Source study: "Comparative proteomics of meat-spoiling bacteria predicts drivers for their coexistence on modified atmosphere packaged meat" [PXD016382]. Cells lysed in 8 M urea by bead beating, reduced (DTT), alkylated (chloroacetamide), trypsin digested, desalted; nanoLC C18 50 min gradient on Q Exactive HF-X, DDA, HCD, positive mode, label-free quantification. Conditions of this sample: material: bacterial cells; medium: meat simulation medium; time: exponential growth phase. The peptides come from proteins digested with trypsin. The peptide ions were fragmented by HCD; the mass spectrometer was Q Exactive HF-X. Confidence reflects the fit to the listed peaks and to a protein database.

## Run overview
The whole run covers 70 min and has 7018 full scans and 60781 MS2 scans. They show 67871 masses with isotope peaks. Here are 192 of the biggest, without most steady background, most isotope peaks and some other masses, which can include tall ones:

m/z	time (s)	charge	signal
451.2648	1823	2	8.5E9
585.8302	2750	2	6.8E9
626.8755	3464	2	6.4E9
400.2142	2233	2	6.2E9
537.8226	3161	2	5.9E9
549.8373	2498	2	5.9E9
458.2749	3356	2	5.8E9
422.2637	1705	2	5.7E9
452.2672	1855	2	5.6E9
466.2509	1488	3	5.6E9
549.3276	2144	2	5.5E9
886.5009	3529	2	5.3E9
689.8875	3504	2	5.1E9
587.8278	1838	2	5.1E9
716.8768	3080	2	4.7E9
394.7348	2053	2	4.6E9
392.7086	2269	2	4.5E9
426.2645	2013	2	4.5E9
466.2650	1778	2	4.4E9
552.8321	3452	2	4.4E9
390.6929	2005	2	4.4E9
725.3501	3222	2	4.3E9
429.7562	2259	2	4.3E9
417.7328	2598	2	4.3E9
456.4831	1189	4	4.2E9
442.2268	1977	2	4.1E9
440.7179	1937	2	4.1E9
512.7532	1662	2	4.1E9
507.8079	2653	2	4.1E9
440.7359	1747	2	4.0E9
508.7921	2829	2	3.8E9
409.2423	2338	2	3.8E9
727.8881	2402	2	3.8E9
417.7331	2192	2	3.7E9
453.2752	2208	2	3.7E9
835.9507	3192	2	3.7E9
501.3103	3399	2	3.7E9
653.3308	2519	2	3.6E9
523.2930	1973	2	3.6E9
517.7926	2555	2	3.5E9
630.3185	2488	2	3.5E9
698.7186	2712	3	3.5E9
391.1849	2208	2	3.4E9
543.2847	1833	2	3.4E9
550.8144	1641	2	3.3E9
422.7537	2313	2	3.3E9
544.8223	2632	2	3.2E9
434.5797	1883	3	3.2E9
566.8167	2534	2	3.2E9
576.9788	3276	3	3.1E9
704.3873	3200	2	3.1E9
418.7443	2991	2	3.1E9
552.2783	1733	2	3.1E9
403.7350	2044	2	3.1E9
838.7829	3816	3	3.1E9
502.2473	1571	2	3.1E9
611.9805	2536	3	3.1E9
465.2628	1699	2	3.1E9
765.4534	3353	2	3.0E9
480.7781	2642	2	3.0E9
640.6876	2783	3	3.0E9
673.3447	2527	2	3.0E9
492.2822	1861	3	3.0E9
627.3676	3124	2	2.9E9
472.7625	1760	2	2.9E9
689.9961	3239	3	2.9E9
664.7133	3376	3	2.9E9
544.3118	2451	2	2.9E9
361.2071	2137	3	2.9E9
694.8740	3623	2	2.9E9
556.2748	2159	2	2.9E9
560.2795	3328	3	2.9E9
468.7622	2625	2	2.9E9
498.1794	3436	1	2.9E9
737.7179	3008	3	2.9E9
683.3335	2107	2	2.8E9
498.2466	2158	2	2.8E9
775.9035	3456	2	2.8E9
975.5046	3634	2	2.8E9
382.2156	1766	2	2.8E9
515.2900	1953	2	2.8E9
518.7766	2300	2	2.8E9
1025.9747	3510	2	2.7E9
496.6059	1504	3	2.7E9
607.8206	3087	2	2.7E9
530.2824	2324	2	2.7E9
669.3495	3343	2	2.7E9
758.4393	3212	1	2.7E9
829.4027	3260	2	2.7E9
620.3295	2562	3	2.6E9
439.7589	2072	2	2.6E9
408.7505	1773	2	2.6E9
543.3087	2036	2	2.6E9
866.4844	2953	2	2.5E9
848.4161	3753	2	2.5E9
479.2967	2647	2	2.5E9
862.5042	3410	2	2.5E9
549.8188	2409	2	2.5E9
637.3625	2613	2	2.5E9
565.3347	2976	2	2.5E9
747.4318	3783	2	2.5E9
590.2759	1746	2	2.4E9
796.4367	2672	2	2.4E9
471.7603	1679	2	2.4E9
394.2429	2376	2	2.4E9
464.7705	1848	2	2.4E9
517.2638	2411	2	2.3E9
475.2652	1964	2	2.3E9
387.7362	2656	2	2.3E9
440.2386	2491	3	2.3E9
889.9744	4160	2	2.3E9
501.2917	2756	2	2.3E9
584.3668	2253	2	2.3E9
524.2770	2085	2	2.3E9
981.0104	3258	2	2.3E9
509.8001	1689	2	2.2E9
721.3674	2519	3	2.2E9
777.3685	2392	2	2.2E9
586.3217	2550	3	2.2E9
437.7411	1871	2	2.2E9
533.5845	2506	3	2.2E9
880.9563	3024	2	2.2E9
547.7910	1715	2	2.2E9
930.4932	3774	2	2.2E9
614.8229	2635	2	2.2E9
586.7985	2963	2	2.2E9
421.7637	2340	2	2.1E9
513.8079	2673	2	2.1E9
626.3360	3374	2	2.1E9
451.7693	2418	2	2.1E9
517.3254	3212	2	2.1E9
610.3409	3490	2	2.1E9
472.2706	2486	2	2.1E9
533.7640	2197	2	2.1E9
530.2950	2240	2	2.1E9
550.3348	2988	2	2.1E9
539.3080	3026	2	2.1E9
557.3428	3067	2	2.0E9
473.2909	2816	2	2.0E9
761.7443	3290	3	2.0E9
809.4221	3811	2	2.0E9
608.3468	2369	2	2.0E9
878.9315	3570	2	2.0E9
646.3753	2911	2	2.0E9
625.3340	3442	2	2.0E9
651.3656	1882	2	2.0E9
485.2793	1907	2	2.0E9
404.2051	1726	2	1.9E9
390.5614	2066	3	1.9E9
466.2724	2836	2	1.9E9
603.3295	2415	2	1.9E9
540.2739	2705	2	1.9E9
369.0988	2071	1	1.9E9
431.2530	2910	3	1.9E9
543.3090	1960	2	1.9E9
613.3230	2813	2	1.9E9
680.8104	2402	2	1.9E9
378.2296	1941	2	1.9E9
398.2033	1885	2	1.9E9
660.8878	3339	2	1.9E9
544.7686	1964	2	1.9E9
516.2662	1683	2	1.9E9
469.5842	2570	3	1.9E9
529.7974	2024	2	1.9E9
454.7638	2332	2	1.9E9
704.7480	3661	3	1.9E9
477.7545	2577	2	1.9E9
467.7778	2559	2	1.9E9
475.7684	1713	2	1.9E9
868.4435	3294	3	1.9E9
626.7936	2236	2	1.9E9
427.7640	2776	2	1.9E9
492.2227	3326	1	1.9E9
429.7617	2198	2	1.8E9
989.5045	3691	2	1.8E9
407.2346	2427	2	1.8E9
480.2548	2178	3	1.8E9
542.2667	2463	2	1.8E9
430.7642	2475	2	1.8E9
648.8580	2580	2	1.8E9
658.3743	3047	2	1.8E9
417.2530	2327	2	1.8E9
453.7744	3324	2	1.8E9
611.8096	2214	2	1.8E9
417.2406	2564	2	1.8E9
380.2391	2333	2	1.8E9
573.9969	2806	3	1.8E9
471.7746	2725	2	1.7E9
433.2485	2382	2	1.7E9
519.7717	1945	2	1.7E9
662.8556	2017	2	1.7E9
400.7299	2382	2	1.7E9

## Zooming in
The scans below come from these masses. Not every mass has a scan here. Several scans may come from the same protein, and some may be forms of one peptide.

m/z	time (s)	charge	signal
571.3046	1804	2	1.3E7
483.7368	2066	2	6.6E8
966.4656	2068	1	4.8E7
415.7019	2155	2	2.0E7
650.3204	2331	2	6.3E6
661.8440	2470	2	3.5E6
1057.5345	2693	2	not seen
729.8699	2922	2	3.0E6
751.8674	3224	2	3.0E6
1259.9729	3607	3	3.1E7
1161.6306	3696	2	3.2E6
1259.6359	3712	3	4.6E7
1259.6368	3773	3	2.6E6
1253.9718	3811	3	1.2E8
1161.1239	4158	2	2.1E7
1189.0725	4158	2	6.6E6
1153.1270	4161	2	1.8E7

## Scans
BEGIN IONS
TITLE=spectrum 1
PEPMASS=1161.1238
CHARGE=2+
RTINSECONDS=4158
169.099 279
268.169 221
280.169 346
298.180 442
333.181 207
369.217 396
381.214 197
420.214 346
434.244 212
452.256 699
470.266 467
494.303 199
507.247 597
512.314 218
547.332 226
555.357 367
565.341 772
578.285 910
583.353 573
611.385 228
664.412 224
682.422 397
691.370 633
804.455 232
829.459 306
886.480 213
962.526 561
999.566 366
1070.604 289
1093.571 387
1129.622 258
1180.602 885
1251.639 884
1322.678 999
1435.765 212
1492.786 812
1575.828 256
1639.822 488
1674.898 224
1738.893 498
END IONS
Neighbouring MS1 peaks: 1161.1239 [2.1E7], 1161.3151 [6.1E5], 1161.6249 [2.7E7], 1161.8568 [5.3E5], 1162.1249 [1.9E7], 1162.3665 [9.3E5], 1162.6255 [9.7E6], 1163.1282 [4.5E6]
Peak annotations: b2 at 169.099; b3 at 268.169; PVT-H2O internal at 280.169; PVT internal at 298.180; y3 at 333.181; b4 at 369.217; y4 at 420.214; b5-H2O at 452.256; b5 at 470.266; y5 at 507.247; PVTTI internal at 512.314; a6 at 555.357; b6-H2O at 565.341; y6 at 578.285; b6 at 583.353; PVTTIV internal at 611.385; b7-H2O at 664.412; b7 at 682.422; y7 at 691.370; y8 at 804.455; b8 at 829.459; b9 at 886.480; y10 at 962.526; b10 at 999.566; b11 at 1070.604; y11 at 1093.571; y12 at 1180.602; y13 at 1251.639; y14 at 1322.678; y15 at 1435.765; y16 at 1492.786; y17-CH4SO at 1575.828; y17 at 1639.822; y18-CH4SO at 1674.898; y18 at 1738.893
Peptide call: APVTTIVM[Oxidation]GLAASMGTIIASSGEK
Confidence in the match: 0.99
From: ATP-dependent Clp protease proteolytic subunit (clpP, A0AB35FXP7)

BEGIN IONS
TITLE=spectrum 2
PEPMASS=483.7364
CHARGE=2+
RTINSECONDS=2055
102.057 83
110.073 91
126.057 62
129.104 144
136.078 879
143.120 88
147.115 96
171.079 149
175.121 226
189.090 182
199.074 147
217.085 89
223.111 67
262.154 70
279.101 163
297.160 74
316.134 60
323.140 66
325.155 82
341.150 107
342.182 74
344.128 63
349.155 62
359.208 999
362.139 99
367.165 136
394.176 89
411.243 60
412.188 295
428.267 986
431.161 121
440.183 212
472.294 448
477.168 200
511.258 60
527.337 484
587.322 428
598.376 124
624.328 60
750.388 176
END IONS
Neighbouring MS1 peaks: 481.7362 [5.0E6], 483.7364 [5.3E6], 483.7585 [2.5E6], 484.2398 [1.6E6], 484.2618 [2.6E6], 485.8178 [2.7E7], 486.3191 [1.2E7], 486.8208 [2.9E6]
Peak annotations: a1 at 102.057; imm(Y) at 136.078; y1 at 175.121; a2 at 189.090; b2-H2O at 199.074; b2 at 217.085; y2 at 262.154; YD internal at 279.101; y3-NH3 at 342.182; y3 at 359.208; b3-H2O at 362.139; y4 at 472.294; b4-H2O at 477.168; y5 at 587.322; y6 at 750.388
Peptide call: ESYDLPSR
Confidence in the match: 0.99
From: ATP-dependent Clp protease proteolytic subunit (clpP, A0AB35FXP7)

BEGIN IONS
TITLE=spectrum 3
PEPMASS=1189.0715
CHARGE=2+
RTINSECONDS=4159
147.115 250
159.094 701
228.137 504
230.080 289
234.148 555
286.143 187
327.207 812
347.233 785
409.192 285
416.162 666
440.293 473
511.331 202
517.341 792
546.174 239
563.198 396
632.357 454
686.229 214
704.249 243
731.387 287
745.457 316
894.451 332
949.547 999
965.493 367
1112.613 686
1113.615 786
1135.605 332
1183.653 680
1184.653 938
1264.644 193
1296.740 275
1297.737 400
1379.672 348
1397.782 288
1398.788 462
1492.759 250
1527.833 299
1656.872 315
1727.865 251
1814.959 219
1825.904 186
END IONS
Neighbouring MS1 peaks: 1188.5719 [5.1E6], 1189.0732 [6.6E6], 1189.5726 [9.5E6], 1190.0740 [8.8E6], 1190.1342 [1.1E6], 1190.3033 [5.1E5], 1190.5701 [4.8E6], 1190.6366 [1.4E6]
Peak annotations: y1 at 147.115; imm(W) at 159.094; b2 at 230.080; y2 at 234.148; IDG internal at 286.143; y3 at 347.233; b3 at 416.162; y5 at 517.341; b4-NH3 at 546.174; b4 at 563.198; b6-NH3 at 704.249; y7 at 745.457; y9 at 949.547; y10 at 1112.613; y10 iso1 at 1113.615; y11 at 1183.653; y11 iso1 at 1184.653; y12 at 1296.740; y12 iso1 at 1297.737; y13 at 1397.782; y13 iso1 at 1398.788
Peptide call: DNWM[Oxidation]SAEETLAYGFIDGILSK at M+1
Confidence in the match: 0.99
From: ATP-dependent Clp protease proteolytic subunit (clpP, A0AB35FXP7)

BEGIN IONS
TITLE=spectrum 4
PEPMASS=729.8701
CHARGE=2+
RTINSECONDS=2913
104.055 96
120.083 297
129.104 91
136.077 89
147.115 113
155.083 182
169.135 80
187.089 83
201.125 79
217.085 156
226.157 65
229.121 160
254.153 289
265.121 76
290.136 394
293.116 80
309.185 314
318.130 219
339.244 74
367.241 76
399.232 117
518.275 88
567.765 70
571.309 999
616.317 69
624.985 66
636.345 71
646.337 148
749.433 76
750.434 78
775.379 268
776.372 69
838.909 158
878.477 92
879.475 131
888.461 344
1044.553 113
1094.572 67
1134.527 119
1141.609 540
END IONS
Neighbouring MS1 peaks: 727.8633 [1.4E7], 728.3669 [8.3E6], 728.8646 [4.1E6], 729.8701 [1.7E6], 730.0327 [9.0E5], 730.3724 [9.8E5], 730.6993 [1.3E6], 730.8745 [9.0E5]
Peak annotations: imm(M) at 104.055; PG internal at 155.083; PGV internal at 254.153; a2 at 290.136; b2 at 318.130; PGVI internal at 367.241; GVIE internal at 399.232; y5 at 518.275; y11^2+ at 571.309; y6 at 646.337; y7 at 775.379; y8 at 888.461; y10 at 1044.553; y11 at 1141.609
Peptide call: MWPGVIEQTANGR
Confidence in the match: 0.99
From: ATP-dependent Clp protease proteolytic subunit (clpP, A0AB35FXP7)

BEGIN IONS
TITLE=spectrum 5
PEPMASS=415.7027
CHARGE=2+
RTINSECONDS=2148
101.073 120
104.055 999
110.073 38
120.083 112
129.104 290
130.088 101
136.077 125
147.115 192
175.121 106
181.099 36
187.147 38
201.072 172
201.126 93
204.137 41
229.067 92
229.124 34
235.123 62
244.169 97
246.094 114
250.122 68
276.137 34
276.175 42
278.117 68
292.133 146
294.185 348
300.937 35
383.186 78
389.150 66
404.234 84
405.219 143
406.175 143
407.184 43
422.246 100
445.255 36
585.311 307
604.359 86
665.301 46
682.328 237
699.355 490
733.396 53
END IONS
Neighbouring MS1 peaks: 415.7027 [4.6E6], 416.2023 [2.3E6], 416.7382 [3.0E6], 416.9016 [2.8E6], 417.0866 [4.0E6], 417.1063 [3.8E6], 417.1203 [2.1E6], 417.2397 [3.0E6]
Peak annotations: imm(M) at 104.055; imm(F) at 120.083; y1-H2O at 129.104; y1-NH3 at 130.088; imm(Y) at 136.077; y1 at 147.115; b3 at 246.094; GAF internal at 276.137; y2-H2O at 276.175; GGY internal at 278.117; YGA internal at 292.133; y2 at 294.185; y4-H2O at 404.234; y4-NH3 at 405.219; y4 at 422.246; y5 at 585.311; y7-NH3 at 682.328; y7 at 699.355
Peptide call: MGGYGAFK
Confidence in the match: 0.99
From: Esterase family protein (KII88_04350, A0AB35FZA4)

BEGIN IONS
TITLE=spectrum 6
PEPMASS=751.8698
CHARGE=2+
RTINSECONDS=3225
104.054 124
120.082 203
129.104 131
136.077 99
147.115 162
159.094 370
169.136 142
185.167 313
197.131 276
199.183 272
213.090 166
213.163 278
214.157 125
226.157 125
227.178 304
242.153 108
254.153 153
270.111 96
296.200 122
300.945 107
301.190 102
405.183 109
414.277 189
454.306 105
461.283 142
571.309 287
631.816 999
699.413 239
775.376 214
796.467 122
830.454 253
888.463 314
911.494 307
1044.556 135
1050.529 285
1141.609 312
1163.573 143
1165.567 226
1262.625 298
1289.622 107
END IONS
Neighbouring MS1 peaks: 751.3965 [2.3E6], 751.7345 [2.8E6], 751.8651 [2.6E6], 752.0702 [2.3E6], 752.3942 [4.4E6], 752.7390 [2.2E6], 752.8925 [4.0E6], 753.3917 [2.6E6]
Peak annotations: imm(M) at 104.054; imm(W) at 159.094; PGV internal at 254.153; y11^2+ at 571.309; y7 at 775.376; y8 at 888.463; y10 at 1044.556; y11 at 1141.609
Peptide call: [Formyl]-MW[Oxidation]PGVIEQTANGR
Confidence in the match: 0.20
Runners-up: [Formyl]-M[Oxidation]WPGVIEQTANGR [0.20]; none of these [0.60]
The doubt is over which residue is modified.
From: ATP-dependent Clp protease proteolytic subunit (clpP, A0AB35FXP7), if the peptide is right

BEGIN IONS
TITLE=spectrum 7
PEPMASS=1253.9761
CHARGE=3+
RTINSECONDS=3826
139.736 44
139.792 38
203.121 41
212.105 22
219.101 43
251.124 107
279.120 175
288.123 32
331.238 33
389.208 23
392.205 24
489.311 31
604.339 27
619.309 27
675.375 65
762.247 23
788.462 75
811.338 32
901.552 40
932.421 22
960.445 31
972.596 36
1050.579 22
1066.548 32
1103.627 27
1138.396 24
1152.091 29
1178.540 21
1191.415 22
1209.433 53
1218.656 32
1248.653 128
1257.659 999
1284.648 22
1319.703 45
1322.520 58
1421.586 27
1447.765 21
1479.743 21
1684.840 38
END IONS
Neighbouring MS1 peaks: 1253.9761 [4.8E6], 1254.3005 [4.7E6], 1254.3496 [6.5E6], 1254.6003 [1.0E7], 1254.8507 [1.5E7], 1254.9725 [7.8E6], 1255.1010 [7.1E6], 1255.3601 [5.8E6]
Peak annotations: a2 at 251.124; b2 at 279.120; b3 at 392.205; y4 at 489.311; y5 at 604.339; y6 at 675.375; y7 at 788.462; y8 at 901.552; y10 at 1103.627; y23^2+ at 1152.091; y11 at 1218.656; y25^2+ at 1284.648; y12 at 1319.703; y13 at 1447.765
Peptide call: FMLPNAEYLIHQPMGGAVGGTQQTDMAIIADQLTK
Confidence in the match: 0.90
From: ATP-dependent Clp protease proteolytic subunit (clpP, A0AB35FXP7)

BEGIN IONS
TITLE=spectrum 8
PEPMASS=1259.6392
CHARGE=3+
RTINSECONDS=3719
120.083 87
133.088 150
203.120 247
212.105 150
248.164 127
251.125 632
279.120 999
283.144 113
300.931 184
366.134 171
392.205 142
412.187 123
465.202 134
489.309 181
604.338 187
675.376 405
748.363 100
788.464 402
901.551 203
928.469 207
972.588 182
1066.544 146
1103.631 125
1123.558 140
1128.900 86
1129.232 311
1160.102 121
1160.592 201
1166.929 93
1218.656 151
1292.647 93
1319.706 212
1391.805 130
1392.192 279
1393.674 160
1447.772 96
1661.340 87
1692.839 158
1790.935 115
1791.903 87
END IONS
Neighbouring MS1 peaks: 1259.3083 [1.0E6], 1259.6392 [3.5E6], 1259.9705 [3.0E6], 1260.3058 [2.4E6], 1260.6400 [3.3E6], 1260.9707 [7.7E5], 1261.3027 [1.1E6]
Peak annotations: imm(F) at 120.083; PN internal at 212.105; y2 at 248.164; a2 at 251.125; b2 at 279.120; PNA internal at 283.144; b3 at 392.205; PNAE internal at 412.187; y4 at 489.309; y5 at 604.338; y6 at 675.376; y7 at 788.464; y8 at 901.551; y9 at 972.588; y10 at 1103.631; y32^3+ at 1128.900; y32^3+ iso1 at 1129.232; y11 at 1218.656; y25^2+ at 1292.647; y12 at 1319.706; y13 at 1447.772; y17 at 1790.935
Peptide call: FMLPNAEYLIHQPM[Oxidation]GGAVGGTQQTDMAIIADQLTK at M+1
Confidence in the match: 0.85
Runners-up: none of these [0.15]
From: ATP-dependent Clp protease proteolytic subunit (clpP, A0AB35FXP7)

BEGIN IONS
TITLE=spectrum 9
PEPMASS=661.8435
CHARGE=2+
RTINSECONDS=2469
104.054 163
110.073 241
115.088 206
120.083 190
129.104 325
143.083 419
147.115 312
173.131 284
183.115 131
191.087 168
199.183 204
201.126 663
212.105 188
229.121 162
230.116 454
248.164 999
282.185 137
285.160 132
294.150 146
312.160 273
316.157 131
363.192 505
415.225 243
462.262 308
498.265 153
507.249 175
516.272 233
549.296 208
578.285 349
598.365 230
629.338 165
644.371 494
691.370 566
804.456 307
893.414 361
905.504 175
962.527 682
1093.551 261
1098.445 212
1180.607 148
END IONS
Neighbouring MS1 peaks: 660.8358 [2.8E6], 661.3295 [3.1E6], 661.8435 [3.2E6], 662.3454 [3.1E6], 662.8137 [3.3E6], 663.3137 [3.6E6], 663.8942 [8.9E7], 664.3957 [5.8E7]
Against scan 1, the neutral mass is about 998.56 Da lighter. Recurring here: that scan's y5, y6, y7, y8, y10 and y12.
Peak annotations: imm(M) at 104.054; a2 at 115.088; y1-H2O at 129.104; b2 at 143.083; y1 at 147.115; b3-H2O at 212.105; b3 at 230.116; y3-NH3 at 316.157; y5 at 507.249; y6 at 578.285; y7 at 691.370; y8 at 804.456; y9 at 905.504; y10 at 962.527; y12 at 1180.607
Peptide call: AASMGTIIASSGEK
Confidence in the match: 0.99
From: ATP-dependent Clp protease proteolytic subunit (clpP, A0AB35FXP7)

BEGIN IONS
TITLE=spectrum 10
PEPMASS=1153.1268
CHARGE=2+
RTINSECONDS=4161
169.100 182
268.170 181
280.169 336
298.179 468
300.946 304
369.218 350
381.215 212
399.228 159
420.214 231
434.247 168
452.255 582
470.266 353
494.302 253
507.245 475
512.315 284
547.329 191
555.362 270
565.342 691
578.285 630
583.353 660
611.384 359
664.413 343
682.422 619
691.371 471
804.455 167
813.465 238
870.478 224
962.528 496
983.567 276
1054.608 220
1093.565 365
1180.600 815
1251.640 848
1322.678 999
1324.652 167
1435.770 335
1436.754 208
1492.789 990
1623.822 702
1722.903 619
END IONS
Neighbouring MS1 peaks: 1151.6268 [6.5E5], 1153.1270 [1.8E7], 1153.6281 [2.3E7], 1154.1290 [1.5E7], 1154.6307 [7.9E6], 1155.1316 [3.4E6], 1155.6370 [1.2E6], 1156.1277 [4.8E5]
Relative to scan 1, the neutral mass is about 15.99 Da lighter. The peaks in common include scan 1's y8, y10, y11, y12, y13, y14, y15 and y16. Shifted by that mass: scan 1's b8 to 813.465, b9 to 870.478, b10 to 983.567, b11 to 1054.608, y17 to 1623.822.
Peak annotations: b2 at 169.100; b3 at 268.170; PVT-H2O internal at 280.169; PVT internal at 298.179; b4 at 369.218; PVTT internal at 399.228; y4 at 420.214; b5-H2O at 452.255; b5 at 470.266; y5 at 507.245; PVTTI internal at 512.315; b6-H2O at 565.342; y6 at 578.285; b6 at 583.353; PVTTIV internal at 611.384; b7-H2O at 664.413; b7 at 682.422; y7 at 691.371; y8 at 804.455; b8 at 813.465; b9 at 870.478; y10 at 962.528; b10 at 983.567; b11 at 1054.608; y11 at 1093.565; y12 at 1180.600; y13 at 1251.640; y14 at 1322.678; y15 at 1435.770; y16 at 1492.789; y17 at 1623.822; y18 at 1722.903
Peptide call: APVTTIVMGLAASMGTIIASSGEK
Confidence in the match: 0.99
From: ATP-dependent Clp protease proteolytic subunit (clpP, A0AB35FXP7)

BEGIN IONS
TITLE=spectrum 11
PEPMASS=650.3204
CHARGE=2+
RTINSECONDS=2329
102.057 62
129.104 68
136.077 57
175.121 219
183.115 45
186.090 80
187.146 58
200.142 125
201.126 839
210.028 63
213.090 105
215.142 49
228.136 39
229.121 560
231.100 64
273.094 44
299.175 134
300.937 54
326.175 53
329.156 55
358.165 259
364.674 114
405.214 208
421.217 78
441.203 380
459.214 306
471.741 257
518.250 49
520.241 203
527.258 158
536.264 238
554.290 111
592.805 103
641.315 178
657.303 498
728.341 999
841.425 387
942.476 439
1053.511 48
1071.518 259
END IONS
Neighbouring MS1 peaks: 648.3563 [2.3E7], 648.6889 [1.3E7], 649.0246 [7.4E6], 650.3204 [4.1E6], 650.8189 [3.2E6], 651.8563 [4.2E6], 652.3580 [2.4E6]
Peak annotations: imm(E) at 102.057; y1 at 175.121; TI-CO internal at 187.146; a2 at 201.126; ET-H2O internal at 213.090; TI internal at 215.142; b2 at 229.121; ET internal at 231.100; y5^2+ at 329.156; b3 at 358.165; y6^2+ at 364.674; y3 at 405.214; y7^2+ at 421.217; b4-H2O at 441.203; b4 at 459.214; y8^2+ at 471.741; y4 at 520.241; y9-H2O^2+ at 527.258; y9^2+ at 536.264; b5-H2O at 554.290; y10^2+ at 592.805; precursor-H2O^2+ at 641.315; y5 at 657.303; y6 at 728.341; y7 at 841.425; y8 at 942.476; y9-H2O at 1053.511; y9 at 1071.518
Peptide call: DLETIAHDTER
Confidence in the match: 0.99
From: ATP-dependent Clp protease proteolytic subunit (clpP, A0AB35FXP7)

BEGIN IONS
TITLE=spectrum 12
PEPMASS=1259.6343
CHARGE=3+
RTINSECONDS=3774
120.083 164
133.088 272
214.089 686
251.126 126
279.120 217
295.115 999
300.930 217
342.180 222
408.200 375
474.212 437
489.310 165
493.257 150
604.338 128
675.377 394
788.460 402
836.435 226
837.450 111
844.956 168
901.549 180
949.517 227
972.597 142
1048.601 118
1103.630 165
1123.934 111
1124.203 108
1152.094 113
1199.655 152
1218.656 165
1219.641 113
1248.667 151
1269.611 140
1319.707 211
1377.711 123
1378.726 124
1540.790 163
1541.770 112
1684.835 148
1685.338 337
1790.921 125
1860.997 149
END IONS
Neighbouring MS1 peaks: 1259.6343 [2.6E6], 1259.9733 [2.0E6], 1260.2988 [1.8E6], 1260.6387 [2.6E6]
Compared with scan 7, this peptide measures about 16.97 Da heavier. Recurring here: scan 7's y5, y6, y7, y8, y10, y11, y12 and y23^2+.
Peak annotations: imm(F) at 120.083; b2 at 295.115; b3 at 408.200; y4 at 489.310; y5 at 604.338; y6 at 675.377; y7 at 788.460; y8 at 901.549; y10 at 1103.630; y23^2+ at 1152.094; y11 at 1218.656; y12 at 1319.707; y32^2+ at 1685.338; y17 at 1790.921
Peptide call: FM[Oxidation]LPN[Deamidated]AEYLIHQPMGGAVGGTQQTDMAIIADQLTK
Confidence in the match: 0.55
Runners-up: FM[Oxidation]LPNAEYLIHQPMGGAVGGTQQTDMAIIADQLTK at M+1 [0.25]; none of these [0.20]
Either deamidation, or the instrument picked a heavier isotope.
From: ATP-dependent Clp protease proteolytic subunit (clpP, A0AB35FXP7), if the peptide is right

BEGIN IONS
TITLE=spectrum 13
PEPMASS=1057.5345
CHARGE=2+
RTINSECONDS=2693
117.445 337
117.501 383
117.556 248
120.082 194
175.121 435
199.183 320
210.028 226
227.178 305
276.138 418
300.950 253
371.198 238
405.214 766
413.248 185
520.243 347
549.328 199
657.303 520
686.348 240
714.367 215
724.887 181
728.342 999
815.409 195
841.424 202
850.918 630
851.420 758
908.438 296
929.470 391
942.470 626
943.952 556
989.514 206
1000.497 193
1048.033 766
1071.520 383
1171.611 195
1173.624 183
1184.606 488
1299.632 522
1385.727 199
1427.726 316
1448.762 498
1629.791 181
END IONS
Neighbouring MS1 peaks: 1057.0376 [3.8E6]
Peak annotations: y1 at 175.121; a2 at 199.183; b2 at 227.178; LADA internal at 371.198; y3 at 405.214; b4 at 413.248; y4 at 520.243; y5 at 657.303; b7 at 686.348; y12^2+ at 714.367; y6 at 728.342; y7 at 841.424; y15^2+ at 850.918; y15^2+ iso1 at 851.420; y16^2+ at 908.438; b9 at 929.470; y8 at 942.470; y17^2+ at 943.952; y18^2+ at 1000.497; precursor-H2O^2+ at 1048.033; y9 at 1071.520; y10 at 1184.606; y11 at 1299.632; b13 at 1385.727; y12 at 1427.726; y14 at 1629.791
Peptide call: ILADASDKDLETIAHDTER at M+1
Confidence in the match: 0.99
From: ATP-dependent Clp protease proteolytic subunit (clpP, A0AB35FXP7)

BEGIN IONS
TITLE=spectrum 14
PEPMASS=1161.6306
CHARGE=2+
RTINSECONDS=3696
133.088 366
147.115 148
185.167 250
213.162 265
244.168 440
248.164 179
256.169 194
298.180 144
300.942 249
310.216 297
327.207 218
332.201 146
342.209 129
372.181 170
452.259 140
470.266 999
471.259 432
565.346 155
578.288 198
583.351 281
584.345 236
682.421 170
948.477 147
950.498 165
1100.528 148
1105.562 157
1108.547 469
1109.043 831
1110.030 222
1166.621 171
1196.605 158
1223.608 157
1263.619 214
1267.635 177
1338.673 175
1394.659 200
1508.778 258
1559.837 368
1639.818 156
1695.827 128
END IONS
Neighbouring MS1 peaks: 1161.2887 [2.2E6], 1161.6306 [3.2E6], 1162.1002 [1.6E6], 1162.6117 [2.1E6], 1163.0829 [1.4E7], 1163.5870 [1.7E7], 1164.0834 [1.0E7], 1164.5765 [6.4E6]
Peak annotations: y1 at 147.115; LAA internal at 256.169; PVT internal at 298.180; b5-H2O at 452.259; b5 at 470.266; b6-H2O at 565.346; y6 at 578.288; b6 at 583.351; b7 at 682.421; y12 at 1196.605; y13 at 1267.635; y14 at 1338.673; y16 at 1508.778; y17 at 1639.818
Peptide call: APVTTIVMGLAASM[Oxidation]GTIIASSGEK at M+1
Confidence in the match: 0.90
From: ATP-dependent Clp protease proteolytic subunit (clpP, A0AB35FXP7)

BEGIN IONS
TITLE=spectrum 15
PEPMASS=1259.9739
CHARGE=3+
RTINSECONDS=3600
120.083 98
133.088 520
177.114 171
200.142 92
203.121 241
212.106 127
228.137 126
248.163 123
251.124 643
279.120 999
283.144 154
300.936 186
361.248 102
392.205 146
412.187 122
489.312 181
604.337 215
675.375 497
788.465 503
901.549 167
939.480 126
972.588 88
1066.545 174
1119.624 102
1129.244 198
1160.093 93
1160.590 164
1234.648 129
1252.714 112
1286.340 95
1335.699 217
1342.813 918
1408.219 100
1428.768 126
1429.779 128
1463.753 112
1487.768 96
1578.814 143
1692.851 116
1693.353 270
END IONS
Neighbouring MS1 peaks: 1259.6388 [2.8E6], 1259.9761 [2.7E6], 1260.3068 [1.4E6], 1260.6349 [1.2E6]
Peak annotations: imm(F) at 120.083; PN internal at 212.106; GAV internal at 228.137; y2 at 248.163; a2 at 251.124; b2 at 279.120; PNA internal at 283.144; y3 at 361.248; b3 at 392.205; PNAE internal at 412.187; y4 at 489.312; y5 at 604.337; y6 at 675.375; y7 at 788.465; y8 at 901.549; y9 at 972.588; y10 at 1119.624; y23^2+ at 1160.093; y23^2+ iso1 at 1160.590; y11 at 1234.648; y12 at 1335.699; y13 at 1463.753; y30-NH3^2+ at 1578.814; y15 at 1692.851
Peptide call: FMLPNAEYLIHQPMGGAVGGTQQTDM[Oxidation]AIIADQLTK at M+2
Confidence in the match: 0.55
Runners-up: FMLPN[Deamidated]AEYLIHQPMGGAVGGTQQTDM[Oxidation]AIIADQLTK at M+1 [0.15]; FMLPNAEYLIHQ[Deamidated]PMGGAVGGTQQTDM[Oxidation]AIIADQLTK at M+1 [0.15]; FMLPNAEYLIHQPMGGAVGGTQ[Deamidated]QTDM[Oxidation]AIIADQLTK at M+1 [0.05]
Either deamidation, or the instrument picked a heavier isotope.
From: ATP-dependent Clp protease proteolytic subunit (clpP, A0AB35FXP7)

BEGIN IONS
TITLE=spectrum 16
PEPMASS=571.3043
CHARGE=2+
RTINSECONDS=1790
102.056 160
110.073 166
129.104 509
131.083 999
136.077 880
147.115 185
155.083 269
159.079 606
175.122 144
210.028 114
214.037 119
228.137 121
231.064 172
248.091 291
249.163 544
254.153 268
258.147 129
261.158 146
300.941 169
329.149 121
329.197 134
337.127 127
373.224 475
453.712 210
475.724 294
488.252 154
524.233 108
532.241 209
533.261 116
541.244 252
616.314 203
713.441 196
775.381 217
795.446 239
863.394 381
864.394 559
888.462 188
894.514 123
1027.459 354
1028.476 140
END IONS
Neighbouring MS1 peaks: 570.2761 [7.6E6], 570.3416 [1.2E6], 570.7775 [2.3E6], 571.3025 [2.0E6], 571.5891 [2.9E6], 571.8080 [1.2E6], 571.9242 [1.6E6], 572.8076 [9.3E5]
Peak annotations: imm(E) at 102.056; b2 at 155.083; y1 at 175.122; b3 at 254.153; y7 at 775.381; y8 at 888.462
Peptide call: PGVIEQTANGR
Confidence in the match: 0.50
Runners-up: none of these [0.50]
From: ATP-dependent Clp protease proteolytic subunit (clpP, A0AB35FXP7), if the peptide is right

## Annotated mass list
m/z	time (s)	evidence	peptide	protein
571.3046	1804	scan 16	PGVIEQTANGR (uncertain)	clpP, if the peptide is right
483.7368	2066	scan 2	ESYDLPSR	clpP
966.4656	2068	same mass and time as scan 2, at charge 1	ESYDLPSR	clpP
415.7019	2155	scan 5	MGGYGAFK	Esterase family protein (A0AB35FZA4)
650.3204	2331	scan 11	DLETIAHDTER	clpP
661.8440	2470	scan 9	AASMGTIIASSGEK	clpP
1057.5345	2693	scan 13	ILADASDKDLETIAHDTER at M+1	clpP
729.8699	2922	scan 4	MWPGVIEQTANGR	clpP
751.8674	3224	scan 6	[Formyl]-MW[Oxidation]PGVIEQTANGR (only a guess)	clpP, if the peptide is right
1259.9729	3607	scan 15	FMLPNAEYLIHQPMGGAVGGTQQTDM[Oxidation]AIIADQLTK at M+2 (uncertain)	clpP
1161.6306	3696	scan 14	APVTTIVMGLAASM[Oxidation]GTIIASSGEK at M+1	clpP
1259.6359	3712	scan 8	FMLPNAEYLIHQPM[Oxidation]GGAVGGTQQTDMAIIADQLTK at M+1	clpP
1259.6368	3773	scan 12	FM[Oxidation]LPN[Deamidated]AEYLIHQPMGGAVGGTQQTDMAIIADQLTK (uncertain)	clpP, if the peptide is right
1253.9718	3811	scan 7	FMLPNAEYLIHQPMGGAVGGTQQTDMAIIADQLTK	clpP
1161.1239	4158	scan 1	APVTTIVM[Oxidation]GLAASMGTIIASSGEK	clpP
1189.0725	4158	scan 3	DNWM[Oxidation]SAEETLAYGFIDGILSK at M+1	clpP
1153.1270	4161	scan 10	APVTTIVMGLAASMGTIIASSGEK	clpP

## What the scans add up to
- Scans 1, 2, 3, 4, 7, 8, 9, 10, 11, 13, 14 and 15: 8 peptides of ATP-dependent Clp protease proteolytic subunit (clpP, A0AB35FXP7). These scans cover residues 1-21, 84-107, 111-145 and 153-192 of its 200 residues. Scans 6, 12 and 16 may belong here too.